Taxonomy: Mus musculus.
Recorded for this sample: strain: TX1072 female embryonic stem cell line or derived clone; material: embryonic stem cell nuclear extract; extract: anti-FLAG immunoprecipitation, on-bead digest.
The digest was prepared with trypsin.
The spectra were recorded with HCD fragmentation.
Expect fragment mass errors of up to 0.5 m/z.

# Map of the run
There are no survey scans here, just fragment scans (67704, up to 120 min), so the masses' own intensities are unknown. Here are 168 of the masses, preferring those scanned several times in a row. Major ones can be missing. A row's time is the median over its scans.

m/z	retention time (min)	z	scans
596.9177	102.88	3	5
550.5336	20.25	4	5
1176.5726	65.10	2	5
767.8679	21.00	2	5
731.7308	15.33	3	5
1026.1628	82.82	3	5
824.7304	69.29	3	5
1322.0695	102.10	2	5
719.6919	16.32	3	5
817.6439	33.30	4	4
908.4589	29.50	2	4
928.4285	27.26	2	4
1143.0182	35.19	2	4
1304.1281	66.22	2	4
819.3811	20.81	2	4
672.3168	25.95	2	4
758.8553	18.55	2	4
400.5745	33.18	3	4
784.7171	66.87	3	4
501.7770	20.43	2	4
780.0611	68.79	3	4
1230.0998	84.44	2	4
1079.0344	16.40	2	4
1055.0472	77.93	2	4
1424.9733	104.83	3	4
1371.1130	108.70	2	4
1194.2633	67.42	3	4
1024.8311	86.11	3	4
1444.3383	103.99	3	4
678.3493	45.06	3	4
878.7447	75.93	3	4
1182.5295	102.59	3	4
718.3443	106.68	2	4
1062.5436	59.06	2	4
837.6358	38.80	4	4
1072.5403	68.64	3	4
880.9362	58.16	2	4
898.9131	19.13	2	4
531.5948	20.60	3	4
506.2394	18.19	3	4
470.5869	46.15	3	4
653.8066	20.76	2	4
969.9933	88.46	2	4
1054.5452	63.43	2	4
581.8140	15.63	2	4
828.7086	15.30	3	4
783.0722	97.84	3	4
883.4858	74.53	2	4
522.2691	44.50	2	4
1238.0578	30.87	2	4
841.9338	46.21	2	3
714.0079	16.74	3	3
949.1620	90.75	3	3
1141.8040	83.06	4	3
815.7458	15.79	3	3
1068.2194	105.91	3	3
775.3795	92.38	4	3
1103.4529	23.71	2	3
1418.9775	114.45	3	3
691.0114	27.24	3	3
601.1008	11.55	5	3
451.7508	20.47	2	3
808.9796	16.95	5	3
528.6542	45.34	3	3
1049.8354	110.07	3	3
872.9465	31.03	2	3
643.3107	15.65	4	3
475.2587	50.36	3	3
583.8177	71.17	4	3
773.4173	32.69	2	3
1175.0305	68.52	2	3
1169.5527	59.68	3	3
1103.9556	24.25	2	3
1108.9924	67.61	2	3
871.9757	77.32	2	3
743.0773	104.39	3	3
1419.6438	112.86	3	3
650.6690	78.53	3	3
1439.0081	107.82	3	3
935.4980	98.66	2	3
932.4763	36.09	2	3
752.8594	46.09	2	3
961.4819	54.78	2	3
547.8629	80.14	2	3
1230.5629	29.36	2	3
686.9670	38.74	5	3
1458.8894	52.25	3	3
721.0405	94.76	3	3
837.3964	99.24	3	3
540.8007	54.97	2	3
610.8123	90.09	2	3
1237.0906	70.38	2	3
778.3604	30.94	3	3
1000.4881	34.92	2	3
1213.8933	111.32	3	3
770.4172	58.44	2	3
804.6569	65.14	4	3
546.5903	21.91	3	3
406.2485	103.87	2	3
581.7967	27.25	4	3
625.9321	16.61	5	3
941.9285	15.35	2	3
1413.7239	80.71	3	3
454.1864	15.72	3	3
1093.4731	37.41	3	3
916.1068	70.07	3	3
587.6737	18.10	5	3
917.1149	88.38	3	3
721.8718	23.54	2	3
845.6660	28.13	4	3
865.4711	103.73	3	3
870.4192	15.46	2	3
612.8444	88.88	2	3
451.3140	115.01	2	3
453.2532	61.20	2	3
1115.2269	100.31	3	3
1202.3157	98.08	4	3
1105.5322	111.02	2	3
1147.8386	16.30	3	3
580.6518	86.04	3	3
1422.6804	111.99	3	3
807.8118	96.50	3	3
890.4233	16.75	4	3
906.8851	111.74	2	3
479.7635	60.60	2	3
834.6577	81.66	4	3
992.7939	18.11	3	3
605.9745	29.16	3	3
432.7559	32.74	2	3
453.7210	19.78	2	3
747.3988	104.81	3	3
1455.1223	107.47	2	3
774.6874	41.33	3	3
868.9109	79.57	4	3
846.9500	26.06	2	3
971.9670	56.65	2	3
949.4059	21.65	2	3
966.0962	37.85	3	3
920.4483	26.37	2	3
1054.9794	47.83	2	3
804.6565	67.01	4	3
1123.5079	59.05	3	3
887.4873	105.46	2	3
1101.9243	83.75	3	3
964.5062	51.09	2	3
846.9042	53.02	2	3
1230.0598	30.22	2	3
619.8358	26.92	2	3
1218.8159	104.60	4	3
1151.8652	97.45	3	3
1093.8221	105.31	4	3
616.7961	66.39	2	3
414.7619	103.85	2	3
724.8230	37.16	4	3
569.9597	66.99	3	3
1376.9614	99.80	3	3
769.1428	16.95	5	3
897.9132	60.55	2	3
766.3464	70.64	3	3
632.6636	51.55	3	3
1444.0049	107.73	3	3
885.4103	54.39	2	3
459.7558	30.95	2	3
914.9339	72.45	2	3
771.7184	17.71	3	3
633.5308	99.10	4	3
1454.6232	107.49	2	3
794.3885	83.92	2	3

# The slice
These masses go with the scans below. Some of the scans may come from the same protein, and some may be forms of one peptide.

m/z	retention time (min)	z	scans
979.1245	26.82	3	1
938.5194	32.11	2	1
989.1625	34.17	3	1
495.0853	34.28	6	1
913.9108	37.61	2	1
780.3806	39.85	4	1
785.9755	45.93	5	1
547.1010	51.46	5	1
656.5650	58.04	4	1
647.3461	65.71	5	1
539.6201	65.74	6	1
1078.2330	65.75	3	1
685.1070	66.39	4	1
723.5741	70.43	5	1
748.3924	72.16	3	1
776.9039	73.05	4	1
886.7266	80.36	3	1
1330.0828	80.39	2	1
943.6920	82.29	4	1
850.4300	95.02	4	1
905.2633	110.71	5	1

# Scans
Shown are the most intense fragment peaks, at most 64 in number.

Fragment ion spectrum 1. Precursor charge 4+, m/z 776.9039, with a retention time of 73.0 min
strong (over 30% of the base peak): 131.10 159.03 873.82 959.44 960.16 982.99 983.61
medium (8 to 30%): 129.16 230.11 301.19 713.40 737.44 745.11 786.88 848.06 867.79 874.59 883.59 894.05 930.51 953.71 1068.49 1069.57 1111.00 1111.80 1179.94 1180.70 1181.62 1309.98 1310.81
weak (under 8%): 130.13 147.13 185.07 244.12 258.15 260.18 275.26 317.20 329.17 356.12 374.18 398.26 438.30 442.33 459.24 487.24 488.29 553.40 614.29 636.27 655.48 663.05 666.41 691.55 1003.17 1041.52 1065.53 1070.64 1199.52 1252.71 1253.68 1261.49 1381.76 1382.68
Peak annotations:
y1 147.13
y2 275.26
y3 438.30
y4 553.40
y5 666.41
y6 737.44
y9 1068.49
y10 1181.62
y11 1252.71
y12 1381.76
y12++ 691.55
y18++ 1003.17
y20++ 1111.00
y21++ 1179.94
y21+++ 786.88
y23++ 1309.98
y23+++ 873.82
y25+++ 930.51
y26+++ 959.44
y27+++ 982.99
b2 159.03
b3 230.11
b4 317.20
b5 374.18
b6 487.24
b12 1199.52
y2-NH3 258.15
b5-H2O 356.12
a2 131.10
a6 459.24
y1-H2O or y2-H2O++ 129.16
y23-H2O+++ or y23-NH3+++ 867.79
y17++ or b19-H2O++ 953.71
y9 isotope 1069.57
y11 isotope 1253.68
y12 isotope 1382.68
First choice: SAASGIPYHSEVPVSLKEAICEVALDYKK
Conf.: almost certain, 99%
Alternatives: n/a

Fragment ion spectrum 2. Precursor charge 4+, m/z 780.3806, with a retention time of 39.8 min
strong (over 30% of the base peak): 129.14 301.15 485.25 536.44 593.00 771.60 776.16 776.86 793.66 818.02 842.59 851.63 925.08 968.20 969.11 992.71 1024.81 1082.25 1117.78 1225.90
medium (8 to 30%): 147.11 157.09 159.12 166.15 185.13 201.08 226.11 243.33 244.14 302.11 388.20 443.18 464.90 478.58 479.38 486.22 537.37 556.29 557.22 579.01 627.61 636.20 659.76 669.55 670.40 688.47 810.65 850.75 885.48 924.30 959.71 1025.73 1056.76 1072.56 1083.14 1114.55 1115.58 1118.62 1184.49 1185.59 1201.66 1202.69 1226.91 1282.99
Peak annotations:
y1 147.11
y3 301.15
y4 388.20
y5 485.25
y5++ 243.33
y9 885.48
y11 1114.55
y12 1201.66
y17++ 924.30
y18++ 968.20
y19++ 1024.81
y20++ 1082.25
b2 185.13
b10++ 536.44
b11 1184.49
b11++ 593.00
b12++ 636.20
b17++ 959.71
b22++ 1225.90
y1-H2O 129.14
a2 or b3++ 157.09
b8++ or y9++ 443.18
y6 or b5 556.29
y21++ or b20++ 1117.78
precursor-H2O++++ 776.16
y5 isotope 486.22
y11 isotope 1115.58
y12 isotope 1202.69
First choice: SPKDKEAEADLSFQSFHSTQTDLAPSPGK
Conf.: almost certain, 99%
Alternatives: n/a

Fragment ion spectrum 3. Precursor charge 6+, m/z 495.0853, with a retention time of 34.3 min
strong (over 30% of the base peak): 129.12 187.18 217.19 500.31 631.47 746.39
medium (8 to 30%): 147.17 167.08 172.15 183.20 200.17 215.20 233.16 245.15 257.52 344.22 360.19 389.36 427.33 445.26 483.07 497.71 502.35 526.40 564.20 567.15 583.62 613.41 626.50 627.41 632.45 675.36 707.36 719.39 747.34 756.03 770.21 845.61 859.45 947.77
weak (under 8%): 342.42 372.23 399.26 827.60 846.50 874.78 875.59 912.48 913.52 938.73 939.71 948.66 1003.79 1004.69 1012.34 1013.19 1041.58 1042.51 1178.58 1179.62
Peak annotations:
y1 147.17
y3 389.36
y4 526.40
y7 912.48
y8 1041.58
y9 1178.58
y13++ 845.61
y13+++ 564.20
y15++ 947.77
y16++ 1012.34
y16+++ 675.36
b2 215.20
b3 344.22
b4 445.26
b6 613.41
y1-H2O 129.12
y3-NH3 372.23
y15-H2O++ 938.73
b4-H2O 427.33
a2 187.18
y8 isotope 1042.51
First choice: TLETPAAQMEGFLNRKHEWEAHNKK
Conf.: almost certain, 99%
Alternatives: n/a

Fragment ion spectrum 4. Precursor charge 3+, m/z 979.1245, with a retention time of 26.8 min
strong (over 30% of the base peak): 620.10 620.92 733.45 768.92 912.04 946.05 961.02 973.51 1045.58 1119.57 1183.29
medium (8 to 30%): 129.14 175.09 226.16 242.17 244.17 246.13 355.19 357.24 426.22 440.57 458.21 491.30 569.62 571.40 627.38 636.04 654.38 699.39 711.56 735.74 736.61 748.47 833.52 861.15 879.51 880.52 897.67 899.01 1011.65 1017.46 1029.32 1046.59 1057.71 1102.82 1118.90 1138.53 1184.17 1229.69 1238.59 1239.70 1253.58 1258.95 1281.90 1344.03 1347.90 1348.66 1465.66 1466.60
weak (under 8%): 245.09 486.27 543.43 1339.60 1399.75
Peak annotations:
y1 175.09
y4 491.30
y4++ 246.13
y6 748.47
y7 879.51
y10 1138.53
y11 1253.58
y13 1465.66
y13++ 733.45
y14++ 768.92
y16++ 897.67
y17++ 946.05
y18++ 1011.65
y20++ 1118.90
y21++ 1183.29
y22++ 1239.70
y24++ 1347.90
b2 242.17
b3 357.24
b4 458.21
b5 571.40
b6 699.39
b9 1045.58
b11++ 636.04
b12 1399.75
b19++ 1029.32
b23++ 1258.95
a5 543.43
precursor-H2O+++ 973.51
y7 isotope 880.52
b9 isotope 1046.59
y13 isotope 1466.60
First choice: LKDTLKSQMPQEAPDDSGDMKEAMNR
Conf.: almost certain, 99%
Alternatives: n/a

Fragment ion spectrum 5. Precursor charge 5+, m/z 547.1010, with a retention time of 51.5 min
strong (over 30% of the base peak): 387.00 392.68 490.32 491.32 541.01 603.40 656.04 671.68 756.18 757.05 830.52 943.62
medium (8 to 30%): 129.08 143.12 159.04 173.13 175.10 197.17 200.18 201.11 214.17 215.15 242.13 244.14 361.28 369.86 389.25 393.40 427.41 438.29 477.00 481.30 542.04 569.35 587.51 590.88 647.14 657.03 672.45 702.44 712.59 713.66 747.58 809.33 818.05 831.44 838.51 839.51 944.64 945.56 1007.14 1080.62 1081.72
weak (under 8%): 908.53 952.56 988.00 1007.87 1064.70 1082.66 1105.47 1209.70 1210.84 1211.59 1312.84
Peak annotations:
y1 175.10
y3 389.25
y4 490.32
y5 603.40
y6 702.44
y7 830.52
y8 943.62
y9 1080.62
y9++ 541.01
y10 1209.70
y11++ 656.04
y12++ 712.59
y13++ 756.18
b2 242.13
b4-H2O 438.29
b10-NH3 1105.47
a2 214.17
y4 isotope 491.32
y7 isotope 831.44
y8 isotope 944.64
y10 isotope 1210.84
First choice: QLVDAHKENSVSITEHLQVITTLR
Conf.: almost certain, 99%
Alternatives: n/a

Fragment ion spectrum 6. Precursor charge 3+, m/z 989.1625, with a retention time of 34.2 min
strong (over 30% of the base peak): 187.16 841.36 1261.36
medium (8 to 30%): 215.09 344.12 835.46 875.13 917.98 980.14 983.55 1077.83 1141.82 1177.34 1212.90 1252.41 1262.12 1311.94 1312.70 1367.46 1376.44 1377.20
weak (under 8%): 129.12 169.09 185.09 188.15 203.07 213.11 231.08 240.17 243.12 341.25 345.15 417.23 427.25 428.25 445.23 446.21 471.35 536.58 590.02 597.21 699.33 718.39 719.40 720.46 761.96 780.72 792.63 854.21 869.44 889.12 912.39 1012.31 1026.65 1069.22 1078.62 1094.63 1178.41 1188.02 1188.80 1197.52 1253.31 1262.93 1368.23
Same neutral mass as scan 3, in a different charge state and at about the same time. Shared peaks include that scan's b2, b3, b4, y7 and y16++.
Peak annotations:
y5 597.21
y7 912.39
y9++ 590.02
y16++ 1012.31
y17++ 1077.83
y18++ 1141.82
y19++ 1177.34
y20++ 1212.90
y21++ 1261.36
y21+++ 841.36
y22++ 1311.94
y22+++ 875.13
y23++ 1376.44
y23+++ 917.98
b2 215.09
b3 344.12
b4 445.23
b4-H2O 427.25
a2 187.16
y21-H2O++ or y21-NH3++ 1252.41
y23-H2O++ or y23-NH3++ 1367.46
precursor-H2O+++ 983.55
b4-H2O isotope 428.25
b4 isotope 446.21
First choice: TLETPAAQMEGFLNRKHEWEAHNKK
Conf.: highly likely, 90%
Alternatives: n/a

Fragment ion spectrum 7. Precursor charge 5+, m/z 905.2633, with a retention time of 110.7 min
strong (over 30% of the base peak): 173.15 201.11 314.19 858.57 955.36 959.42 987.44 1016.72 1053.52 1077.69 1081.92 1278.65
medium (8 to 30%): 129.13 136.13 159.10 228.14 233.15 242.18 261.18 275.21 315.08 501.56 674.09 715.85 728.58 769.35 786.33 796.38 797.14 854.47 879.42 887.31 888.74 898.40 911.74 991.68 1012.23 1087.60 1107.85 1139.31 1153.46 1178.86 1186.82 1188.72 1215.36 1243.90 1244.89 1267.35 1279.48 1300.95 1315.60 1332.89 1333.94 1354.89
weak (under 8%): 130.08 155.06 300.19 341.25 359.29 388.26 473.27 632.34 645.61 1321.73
Peak annotations:
y2 275.21
y3 388.26
y4 501.56
y6 728.58
y16++ 911.74
y17++ 955.36
y24++ 1332.89
y32+++ 1215.36
y34+++ 1278.65
b2 201.11
b3 314.19
y1-H2O 129.13
a2 173.15
y11 or b22++ 1243.90
y12-NH3 or y36+++ 1354.89
imm Y 136.13
imm W 159.10
First choice: AELFTQSCADLDKWLHGLESQIQSDDYGKDLTSVNILLKK
Conf.: highly likely, 90%
Alternatives: n/a

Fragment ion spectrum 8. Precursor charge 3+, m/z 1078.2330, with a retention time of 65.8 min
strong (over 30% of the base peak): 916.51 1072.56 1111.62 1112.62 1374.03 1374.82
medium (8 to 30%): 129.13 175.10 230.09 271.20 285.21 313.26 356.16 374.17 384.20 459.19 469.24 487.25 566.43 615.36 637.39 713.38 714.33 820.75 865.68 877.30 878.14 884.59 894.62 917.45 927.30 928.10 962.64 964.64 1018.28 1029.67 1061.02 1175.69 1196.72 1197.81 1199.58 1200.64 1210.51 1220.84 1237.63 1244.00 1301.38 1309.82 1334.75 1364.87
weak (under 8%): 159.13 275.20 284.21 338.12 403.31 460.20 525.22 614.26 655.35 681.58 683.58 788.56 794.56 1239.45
Compared with scan 1, this peptide measures about 128.09 Da heavier. Recurring here: that scan's b2, b3, b5, b6, b12 and y2. Shifted by that mass: scan 1's y3 to 566.43 (y4 here), y4 to 681.58 (y5 here), y5 to 794.56 (y6 here), y6 to 865.68 (y7 here), y9 to 1196.72 (y10 here).
Peak annotations:
y2 275.20
y3 403.31
y4 566.43
y5 681.58
y6 794.56
y7 865.68
y8 964.64
y10 1196.72
y11 1309.82
y11++ 655.35
y22++ 1244.00
y24++ 1374.03
y24+++ 916.51
b2 159.13
b3 230.09
b5 374.17
b6 487.25
b9 884.59
b12 1199.58
b18++ 927.30
b19++ 962.64
b21+++ 714.33
b29+++ 1029.67
y1-H2O 129.13
y24-H2O++ 1364.87
b5-H2O 356.16
b6-H2O 469.24
precursor-H2O+++ 1072.56
y10 isotope 1197.81
b12 isotope 1200.64
First choice: SAASGIPYHSEVPVSLKEAICEVALDYKKK
Conf.: almost certain, 99%
Alternatives: n/a

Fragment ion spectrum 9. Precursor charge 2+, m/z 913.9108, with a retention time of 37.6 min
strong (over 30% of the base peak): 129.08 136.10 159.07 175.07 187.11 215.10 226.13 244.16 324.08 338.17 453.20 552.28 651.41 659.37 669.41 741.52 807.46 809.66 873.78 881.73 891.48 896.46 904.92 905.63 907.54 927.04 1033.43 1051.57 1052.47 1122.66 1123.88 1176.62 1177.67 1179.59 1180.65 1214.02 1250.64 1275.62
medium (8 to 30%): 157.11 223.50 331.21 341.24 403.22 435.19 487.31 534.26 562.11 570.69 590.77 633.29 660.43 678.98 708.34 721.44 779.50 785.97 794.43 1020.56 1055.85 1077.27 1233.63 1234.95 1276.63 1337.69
Peak annotations:
y1 175.07
y2 338.17
y5 721.44
y7 907.54
y9 1051.57
y10 1122.66
y10++ 562.11
y11 1179.59
y11++ 590.77
y12 1250.64
y13 1337.69
y13++ 669.41
y15++ 741.52
b2 215.10
b4 403.22
y1-H2O 157.11
y12-NH3 1233.63
a2 187.11
precursor-H2O++ 904.92
imm Y 136.10
y9 isotope 1052.47
y11 isotope 1180.65
First choice: DVMGSSAGAGSGEFHVYR
Conf.: almost certain, 99%
Alternatives: n/a

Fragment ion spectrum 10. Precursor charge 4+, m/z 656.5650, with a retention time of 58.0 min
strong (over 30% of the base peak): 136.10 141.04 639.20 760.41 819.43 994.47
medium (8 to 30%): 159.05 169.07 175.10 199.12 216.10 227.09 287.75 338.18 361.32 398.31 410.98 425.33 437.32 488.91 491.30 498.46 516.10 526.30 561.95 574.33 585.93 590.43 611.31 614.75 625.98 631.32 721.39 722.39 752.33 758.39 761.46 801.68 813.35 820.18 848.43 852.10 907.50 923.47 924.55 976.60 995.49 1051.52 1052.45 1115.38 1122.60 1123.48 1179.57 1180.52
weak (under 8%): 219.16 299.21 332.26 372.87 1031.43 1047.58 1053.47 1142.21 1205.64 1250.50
Relative to scan 9, the neutral mass is about 796.42 Da heavier. Recurring here: that scan's y5, y7, y9, y10, y10++, y11, y11++ and y12.
Peak annotations:
y1 175.10
y2 338.18
y3 437.32
y3++ 219.16
y4 574.33
y4++ 287.75
y5 721.39
y5++ 361.32
y7 907.50
y8 994.47
y9 1051.52
y9++ 526.30
y10 1122.60
y10++ 561.95
y11 1179.57
y11++ 590.43
y12 1250.50
y12++ 625.98
y21++ 1115.38
y23+++ 819.43
b2 169.07
a2 141.04
imm Y 136.10
y8 isotope 995.49
y9 isotope 1052.45
y10 isotope 1123.48
y11 isotope 1180.52
First choice: APPEFVRDVMGSSAGAGSGEFHVYR
Conf.: almost certain, 99%
Alternatives: n/a

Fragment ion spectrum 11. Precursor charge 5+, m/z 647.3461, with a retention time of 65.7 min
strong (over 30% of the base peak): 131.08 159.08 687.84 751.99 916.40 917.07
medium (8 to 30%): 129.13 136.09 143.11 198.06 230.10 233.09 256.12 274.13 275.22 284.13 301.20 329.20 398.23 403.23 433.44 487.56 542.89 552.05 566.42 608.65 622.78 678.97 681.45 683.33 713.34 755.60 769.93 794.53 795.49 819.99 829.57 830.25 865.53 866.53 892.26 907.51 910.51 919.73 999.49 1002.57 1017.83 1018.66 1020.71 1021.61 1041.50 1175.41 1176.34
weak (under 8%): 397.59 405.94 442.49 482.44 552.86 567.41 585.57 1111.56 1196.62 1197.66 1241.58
The same neutral mass as scan 8, at another charge and at about the same time. Shared peaks include that scan's y2, y3, y4, y5, y6, y7, y10 and y24+++.
Peak annotations:
y2 275.22
y3 403.23
y4 566.42
y5 681.45
y6 794.53
y7 865.53
y7++ 433.44
y10 1196.62
y13++ 755.60
y16++ 919.73
y18++ 1017.83
y21++ 1175.41
y22+++ 829.57
y24+++ 916.40
b2 159.08
b3 230.10
y1-H2O 129.13
a2 131.08
imm Y 136.09
y6 isotope 795.49
y7 isotope 866.53
y10 isotope 1197.66
First choice: SAASGIPYHSEVPVSLKEAICEVALDYKKK
Conf.: almost certain, 99%
Alternatives: n/a

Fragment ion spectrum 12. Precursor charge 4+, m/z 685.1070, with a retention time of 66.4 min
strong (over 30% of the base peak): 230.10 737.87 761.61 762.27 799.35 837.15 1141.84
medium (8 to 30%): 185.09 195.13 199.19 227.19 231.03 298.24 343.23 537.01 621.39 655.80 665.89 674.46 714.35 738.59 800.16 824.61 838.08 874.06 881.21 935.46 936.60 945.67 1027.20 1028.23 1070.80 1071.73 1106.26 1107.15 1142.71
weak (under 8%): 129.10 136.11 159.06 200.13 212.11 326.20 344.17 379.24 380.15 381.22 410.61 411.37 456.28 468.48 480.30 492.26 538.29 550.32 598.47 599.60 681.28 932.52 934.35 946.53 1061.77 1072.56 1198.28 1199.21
Peak annotations:
y3 379.24
y4 492.26
y5 621.39
y8 935.46
y8++ 468.48
y9++ 537.01
y14++ 881.21
y15++ 945.67
y16++ 1027.20
y17++ 1070.80
y17+++ 714.35
y18++ 1106.26
y18+++ 737.87
y19++ 1141.84
y19+++ 761.61
y20++ 1198.28
y20+++ 799.35
y21+++ 837.15
b2 230.10
b3 343.23
b4 456.28
b6 598.47
b2-H2O 212.11
b3-NH3 326.20
y13++ or b14-H2O++ 824.61
imm Y 136.11
First choice: TQILAASYELHKFYHDAKEIFGR
Conf.: almost certain, 99%
Alternatives: n/a

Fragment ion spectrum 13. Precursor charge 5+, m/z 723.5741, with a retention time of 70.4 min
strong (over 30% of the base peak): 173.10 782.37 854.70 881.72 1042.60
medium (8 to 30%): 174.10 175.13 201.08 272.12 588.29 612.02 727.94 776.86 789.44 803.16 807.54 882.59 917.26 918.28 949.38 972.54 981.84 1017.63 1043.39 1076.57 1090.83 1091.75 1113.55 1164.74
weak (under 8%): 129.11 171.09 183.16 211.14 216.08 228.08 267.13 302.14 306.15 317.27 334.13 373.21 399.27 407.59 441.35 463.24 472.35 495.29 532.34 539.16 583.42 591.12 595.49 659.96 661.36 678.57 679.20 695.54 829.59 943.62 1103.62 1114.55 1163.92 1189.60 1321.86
Peak annotations:
y1 175.13
y4 532.34
y5 661.36
y6 789.44
y8++ 495.29
y9 1076.57
y10 1189.60
y11++ 659.96
y12++ 695.54
y16++ 917.26
y16+++ 612.02
y17++ 981.84
y19++ 1090.83
y23++ 1321.86
y28+++ 1042.60
b2 201.08
b3 302.14
b10 972.54
b21++ 1113.55
y2-H2O 272.12
b2-H2O 183.16
b15-H2O++ 782.37
a2 173.10
y23+++ or y15++ 881.72
First choice: SITSTPLSGKESVFFAEAPFKAEISSIQENKDR
Conf.: almost certain, 99%
Alternatives: n/a

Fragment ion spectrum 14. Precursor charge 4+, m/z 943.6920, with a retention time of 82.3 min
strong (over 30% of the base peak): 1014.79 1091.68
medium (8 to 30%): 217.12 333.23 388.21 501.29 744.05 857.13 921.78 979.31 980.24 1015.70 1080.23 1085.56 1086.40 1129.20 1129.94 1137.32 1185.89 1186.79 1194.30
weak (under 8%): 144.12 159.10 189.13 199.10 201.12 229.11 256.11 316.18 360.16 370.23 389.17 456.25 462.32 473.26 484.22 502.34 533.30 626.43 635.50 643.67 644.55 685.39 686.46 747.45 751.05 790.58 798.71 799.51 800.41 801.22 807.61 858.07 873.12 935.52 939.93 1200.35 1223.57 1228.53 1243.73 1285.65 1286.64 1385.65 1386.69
Peak annotations:
y2 333.23
y3 462.32
y4 533.30
y6 747.45
y10 1091.68
y11 1228.53
y12 1285.65
y14++ 744.05
y17++ 921.78
y18++ 979.31
y19++ 1014.79
y20++ 1080.23
y21++ 1137.32
y22++ 1194.30
y23++ 1243.73
y31+++ 1129.20
b2 217.12
b4 388.21
b5 501.29
b13 1385.65
b15++ 807.61
b16++ 873.12
y2-NH3 316.18
b2-H2O 199.10
b3-H2O 256.11
b4-H2O 370.23
b5-NH3 484.22
a2 189.13
a4 360.16
a5 473.26
y16++ or y24-H2O+++ 857.13
y30-H2O+++ or y30-NH3+++ 1085.56
imm W 159.10
b4 isotope 389.17
b5 isotope 502.34
b13 isotope 1386.69
First choice: DTGNIGQERVDTVNNMADELINSGHSDAATIAEWK
Conf.: almost certain, 99%
Alternatives: n/a

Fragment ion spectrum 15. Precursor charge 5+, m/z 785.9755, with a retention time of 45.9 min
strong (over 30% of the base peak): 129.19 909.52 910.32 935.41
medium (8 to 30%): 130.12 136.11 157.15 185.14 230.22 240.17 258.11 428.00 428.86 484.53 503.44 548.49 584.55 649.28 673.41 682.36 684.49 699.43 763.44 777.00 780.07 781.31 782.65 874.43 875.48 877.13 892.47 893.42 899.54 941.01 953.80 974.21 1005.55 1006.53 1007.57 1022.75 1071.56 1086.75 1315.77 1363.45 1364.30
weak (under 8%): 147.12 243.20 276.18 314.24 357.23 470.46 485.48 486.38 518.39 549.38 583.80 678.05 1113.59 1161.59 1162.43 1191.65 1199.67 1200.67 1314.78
Peak annotations:
y1 147.12
y2 276.18
y4 518.39
y5 649.28
y6 763.44
y7 892.47
y8 1005.55
y8++ 503.44
y23++ 1315.77
b2 185.14
b3 314.24
b6 699.43
b8 899.54
b10 1071.56
b11 1199.67
y1-H2O 129.19
y2-H2O 258.11
y7-H2O 874.43
b6-NH3 682.36
a2 157.15
precursor-H2O^5 782.65
imm Y 136.11
y7 isotope 893.42
y8 isotope 1006.53
First choice: LAEKEQAEATKPPAEACEELRSSYCSVIENMNKEK
Conf.: almost certain, 99%
Alternatives: n/a

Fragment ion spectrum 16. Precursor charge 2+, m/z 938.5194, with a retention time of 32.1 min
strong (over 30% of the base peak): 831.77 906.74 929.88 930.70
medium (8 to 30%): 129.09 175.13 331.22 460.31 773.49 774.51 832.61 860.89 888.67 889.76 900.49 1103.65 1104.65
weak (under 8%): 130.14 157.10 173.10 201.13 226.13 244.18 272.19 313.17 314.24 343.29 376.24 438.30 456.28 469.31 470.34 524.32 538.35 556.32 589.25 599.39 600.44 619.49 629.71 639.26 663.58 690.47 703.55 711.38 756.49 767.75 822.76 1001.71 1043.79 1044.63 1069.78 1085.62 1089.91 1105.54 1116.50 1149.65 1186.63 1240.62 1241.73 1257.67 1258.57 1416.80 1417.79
Peak annotations:
y1 175.13
y2 331.22
y3 460.31
y4 589.25
y6 773.49
y7 888.67
y10 1186.63
y11 1257.67
y14++ 831.77
b3 343.29
b4 456.28
b5 619.49
b6 690.47
b10 1103.65
b13 1416.80
y1-H2O 157.10
y2-H2O 313.17
y6-NH3 756.49
y11-NH3 1240.62
b4-H2O 438.30
b10-H2O 1085.62
precursor-H2O++ 929.88
y6 isotope 774.51
b10 isotope 1104.65
y11-NH3 isotope 1241.73
y11 isotope 1258.57
First choice: VDKLYAGLKDLAEERR
Conf.: almost certain, 99%
Alternatives: n/a

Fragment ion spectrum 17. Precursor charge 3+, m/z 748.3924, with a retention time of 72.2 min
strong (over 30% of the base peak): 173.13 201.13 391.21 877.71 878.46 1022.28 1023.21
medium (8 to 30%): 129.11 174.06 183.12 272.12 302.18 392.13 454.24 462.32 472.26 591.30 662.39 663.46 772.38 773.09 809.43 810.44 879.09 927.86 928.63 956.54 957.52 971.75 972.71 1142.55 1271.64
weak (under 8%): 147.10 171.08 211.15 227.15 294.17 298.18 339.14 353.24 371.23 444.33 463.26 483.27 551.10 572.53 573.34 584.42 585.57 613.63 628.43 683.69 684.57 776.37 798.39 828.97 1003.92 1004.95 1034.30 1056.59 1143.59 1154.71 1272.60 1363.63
Peak annotations:
y1 147.10
y2 294.17
y3 391.21
y4 462.32
y5 591.30
y6 662.39
y7 809.43
y8 956.54
y10 1142.55
y11 1271.64
y14++ 772.38
y15++ 828.97
y16++ 877.71
y17++ 927.86
y18++ 971.75
y19++ 1022.28
b2 201.13
b3 302.18
y1-H2O 129.11
y4-H2O 444.33
b2-H2O 183.12
b4-H2O 371.23
b5-H2O 472.26
a2 173.13
y3 isotope 392.13
y4 isotope 463.26
y6 isotope 663.46
y7 isotope 810.44
y8 isotope 957.52
y10 isotope 1143.59
y11 isotope 1272.60
First choice: SITSTPLSGKESVFFAEAPFK
Conf.: almost certain, 99%
Alternatives: n/a

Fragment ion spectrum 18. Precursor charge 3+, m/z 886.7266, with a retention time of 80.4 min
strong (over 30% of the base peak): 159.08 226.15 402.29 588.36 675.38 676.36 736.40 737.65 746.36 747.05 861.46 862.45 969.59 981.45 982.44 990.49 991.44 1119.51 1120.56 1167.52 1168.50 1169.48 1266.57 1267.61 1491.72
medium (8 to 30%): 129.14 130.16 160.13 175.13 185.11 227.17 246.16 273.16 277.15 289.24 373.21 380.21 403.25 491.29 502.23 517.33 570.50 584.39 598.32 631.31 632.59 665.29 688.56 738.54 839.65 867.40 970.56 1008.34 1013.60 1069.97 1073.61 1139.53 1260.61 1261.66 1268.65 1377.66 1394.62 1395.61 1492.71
Peak annotations:
y1 175.13
y2 289.24
y3 402.29
y4 517.33
y5 588.36
y6 675.38
y7 861.46
y8 990.49
y9 1119.51
y10 1266.57
y11 1394.62
y12 1491.72
y12++ 746.36
y13++ 839.65
b4 380.21
b7 665.29
b8 736.40
b9 867.40
b10 981.45
b10++ 491.29
b11 1167.52
b11++ 584.39
y11-NH3 1377.66
imm W 159.08
y3 isotope 403.25
y6 isotope 676.36
y7 isotope 862.45
b10 isotope 982.44
y8 isotope 991.44
y9 isotope 1120.56
y10 isotope 1267.61
y11 isotope 1395.61
y12 isotope 1492.71
First choice: ANHGPGMAMNWPQFEEWSADLNR
Conf.: almost certain, 99%
Alternatives: n/a

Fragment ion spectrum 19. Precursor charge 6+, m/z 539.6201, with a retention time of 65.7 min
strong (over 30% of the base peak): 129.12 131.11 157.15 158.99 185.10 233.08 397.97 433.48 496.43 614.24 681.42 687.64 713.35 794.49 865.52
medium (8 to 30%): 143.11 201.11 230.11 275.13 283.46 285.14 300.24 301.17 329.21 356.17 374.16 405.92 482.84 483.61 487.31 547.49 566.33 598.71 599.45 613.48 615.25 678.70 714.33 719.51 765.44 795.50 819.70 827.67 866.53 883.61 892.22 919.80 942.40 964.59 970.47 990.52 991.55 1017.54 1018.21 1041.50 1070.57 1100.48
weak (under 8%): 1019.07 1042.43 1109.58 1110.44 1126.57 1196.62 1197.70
Same neutral mass as scan 8, at another charge and at about the same time. The peaks in common include that scan's b6, y2, y4, y5, y6, y7, y8 and y10.
Peak annotations:
y2 275.13
y4 566.33
y5 681.42
y6 794.49
y6++ 397.97
y7 865.52
y7++ 433.48
y8 964.59
y8++ 482.84
y9++ 547.49
y10 1196.62
y14++ 819.70
y16++ 919.80
y16+++ 613.48
y18++ 1017.54
b2 158.99
b3 230.11
b5 374.16
b6 487.31
b11 1100.48
b21++ 1070.57
y1-H2O 129.12
b5-H2O 356.17
a2 131.11
y6 isotope 795.50
y7 isotope 866.53
First choice: SAASGIPYHSEVPVSLKEAICEVALDYKKK
Conf.: almost certain, 99%
Alternatives: n/a

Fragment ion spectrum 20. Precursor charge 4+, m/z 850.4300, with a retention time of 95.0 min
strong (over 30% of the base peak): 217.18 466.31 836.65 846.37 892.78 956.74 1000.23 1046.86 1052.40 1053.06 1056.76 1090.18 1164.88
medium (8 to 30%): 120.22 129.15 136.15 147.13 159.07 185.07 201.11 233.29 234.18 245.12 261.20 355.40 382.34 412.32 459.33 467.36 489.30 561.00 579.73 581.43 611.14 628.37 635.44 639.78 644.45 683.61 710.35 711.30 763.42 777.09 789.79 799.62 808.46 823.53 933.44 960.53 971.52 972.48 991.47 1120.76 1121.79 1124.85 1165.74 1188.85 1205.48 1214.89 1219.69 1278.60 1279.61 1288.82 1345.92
Peak annotations:
y1 147.13
y3 466.31
y4 581.43
y5 710.35
y6 823.53
y6++ 412.32
y14++ 892.78
y15++ 956.74
y16++ 1000.23
y17++ 1056.76
y19++ 1164.88
y19+++ 777.09
y21++ 1278.60
y23+++ 933.44
y26+++ 1052.40
y27+++ 1090.18
b2 245.12
b4 489.30
b8 972.48
b10++ 579.73
b11++ 644.45
b14++ 808.46
b17+++ 683.61
b19++ 1124.85
b20++ 1188.85
b22++ 1288.82
y1-H2O 129.15
b14-H2O++ 799.62
a2 217.18
imm Y 136.15
y3 isotope 467.36
y5 isotope 711.30
First choice: MIDELNKQVSELSQLYREAQAELEDYRK
Conf.: almost certain, 99%
Alternatives: n/a

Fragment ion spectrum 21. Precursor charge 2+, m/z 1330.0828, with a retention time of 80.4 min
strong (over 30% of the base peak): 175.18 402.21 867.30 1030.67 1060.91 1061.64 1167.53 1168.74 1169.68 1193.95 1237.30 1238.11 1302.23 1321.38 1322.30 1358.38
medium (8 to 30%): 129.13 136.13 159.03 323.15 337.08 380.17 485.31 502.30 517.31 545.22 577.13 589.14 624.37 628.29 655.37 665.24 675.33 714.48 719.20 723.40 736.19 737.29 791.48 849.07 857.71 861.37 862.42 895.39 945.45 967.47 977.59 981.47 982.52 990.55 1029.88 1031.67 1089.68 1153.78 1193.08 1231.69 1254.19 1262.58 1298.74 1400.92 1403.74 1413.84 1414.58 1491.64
Peak annotations:
y1 175.18
y3 402.21
y6 675.33
y7 861.37
y8 990.55
y12 1491.64
y20++ 1168.74
y21++ 1237.30
b3 323.15
b4 380.17
b7 665.24
b8 736.19
b9 867.30
b10 981.47
b11 1167.53
b8-NH3 719.20
y4 or b6-NH3 517.31
imm W 159.03
y7 isotope 862.42
First choice: ANHGPGMAMNWPQFEEWSADLNR as its M+1 isotope
Conf.: highly likely, 85%
Alternatives: n/a

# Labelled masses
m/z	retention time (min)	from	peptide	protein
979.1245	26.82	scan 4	LKDTLKSQMPQEAPDDSGDMKEAMNR	Rai14
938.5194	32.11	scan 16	VDKLYAGLKDLAEERR	Sptbn1
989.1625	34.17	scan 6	TLETPAAQMEGFLNRKHEWEAHNKK	Sptbn1
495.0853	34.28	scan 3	TLETPAAQMEGFLNRKHEWEAHNKK	Sptbn1
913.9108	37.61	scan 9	DVMGSSAGAGSGEFHVYR	Prkrip1
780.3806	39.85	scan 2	SPKDKEAEADLSFQSFHSTQTDLAPSPGK	Rai14
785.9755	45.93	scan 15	LAEKEQAEATKPPAEACEELRSSYCSVIENMNKEK	Rai14
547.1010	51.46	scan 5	QLVDAHKENSVSITEHLQVITTLR	Rai14
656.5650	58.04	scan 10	APPEFVRDVMGSSAGAGSGEFHVYR	Prkrip1
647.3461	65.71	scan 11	SAASGIPYHSEVPVSLKEAICEVALDYKKK	Sptbn1
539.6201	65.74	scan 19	SAASGIPYHSEVPVSLKEAICEVALDYKKK	Sptbn1
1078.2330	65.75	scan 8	SAASGIPYHSEVPVSLKEAICEVALDYKKK	Sptbn1
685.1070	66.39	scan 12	TQILAASYELHKFYHDAKEIFGR	Sptbn1
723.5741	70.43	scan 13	SITSTPLSGKESVFFAEAPFKAEISSIQENKDR	Rai14
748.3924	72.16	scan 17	SITSTPLSGKESVFFAEAPFK	Rai14
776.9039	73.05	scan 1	SAASGIPYHSEVPVSLKEAICEVALDYKK	Sptbn1
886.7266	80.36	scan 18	ANHGPGMAMNWPQFEEWSADLNR	Pacsin2
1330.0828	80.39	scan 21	ANHGPGMAMNWPQFEEWSADLNR as its M+1 isotope	Pacsin2
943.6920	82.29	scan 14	DTGNIGQERVDTVNNMADELINSGHSDAATIAEWK	Sptbn1
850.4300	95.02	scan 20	MIDELNKQVSELSQLYREAQAELEDYRK	Rai14
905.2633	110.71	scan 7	AELFTQSCADLDKWLHGLESQIQSDDYGKDLTSVNILLKK	Sptbn1

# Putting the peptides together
- Scans 1, 3, 6, 7, 8, 11, 12, 14, 16 and 19: 7 peptides of Spectrin beta chain, non-erythrocytic 1 (Sptbn1, Q62261). These scans cover residues 1382-1421, 1676-1691, 1746-1780, 1798-1820, 2191-2215 and 2241-2270 of its 2363 residues.
- Scans 2, 4, 5, 13, 15, 17 and 20: 7 peptides of Ankycorbin (Rai14, Q9EP71). These scans cover residues 293-325, 374-402, 560-594, 611-664 and 717-740 of its 979 residues.
- Scans 9 and 10: 2 peptides of PRKR-interacting protein 1 (Prkrip1, Q9CWV6). These scans cover residues 59-83 of its 186 residues.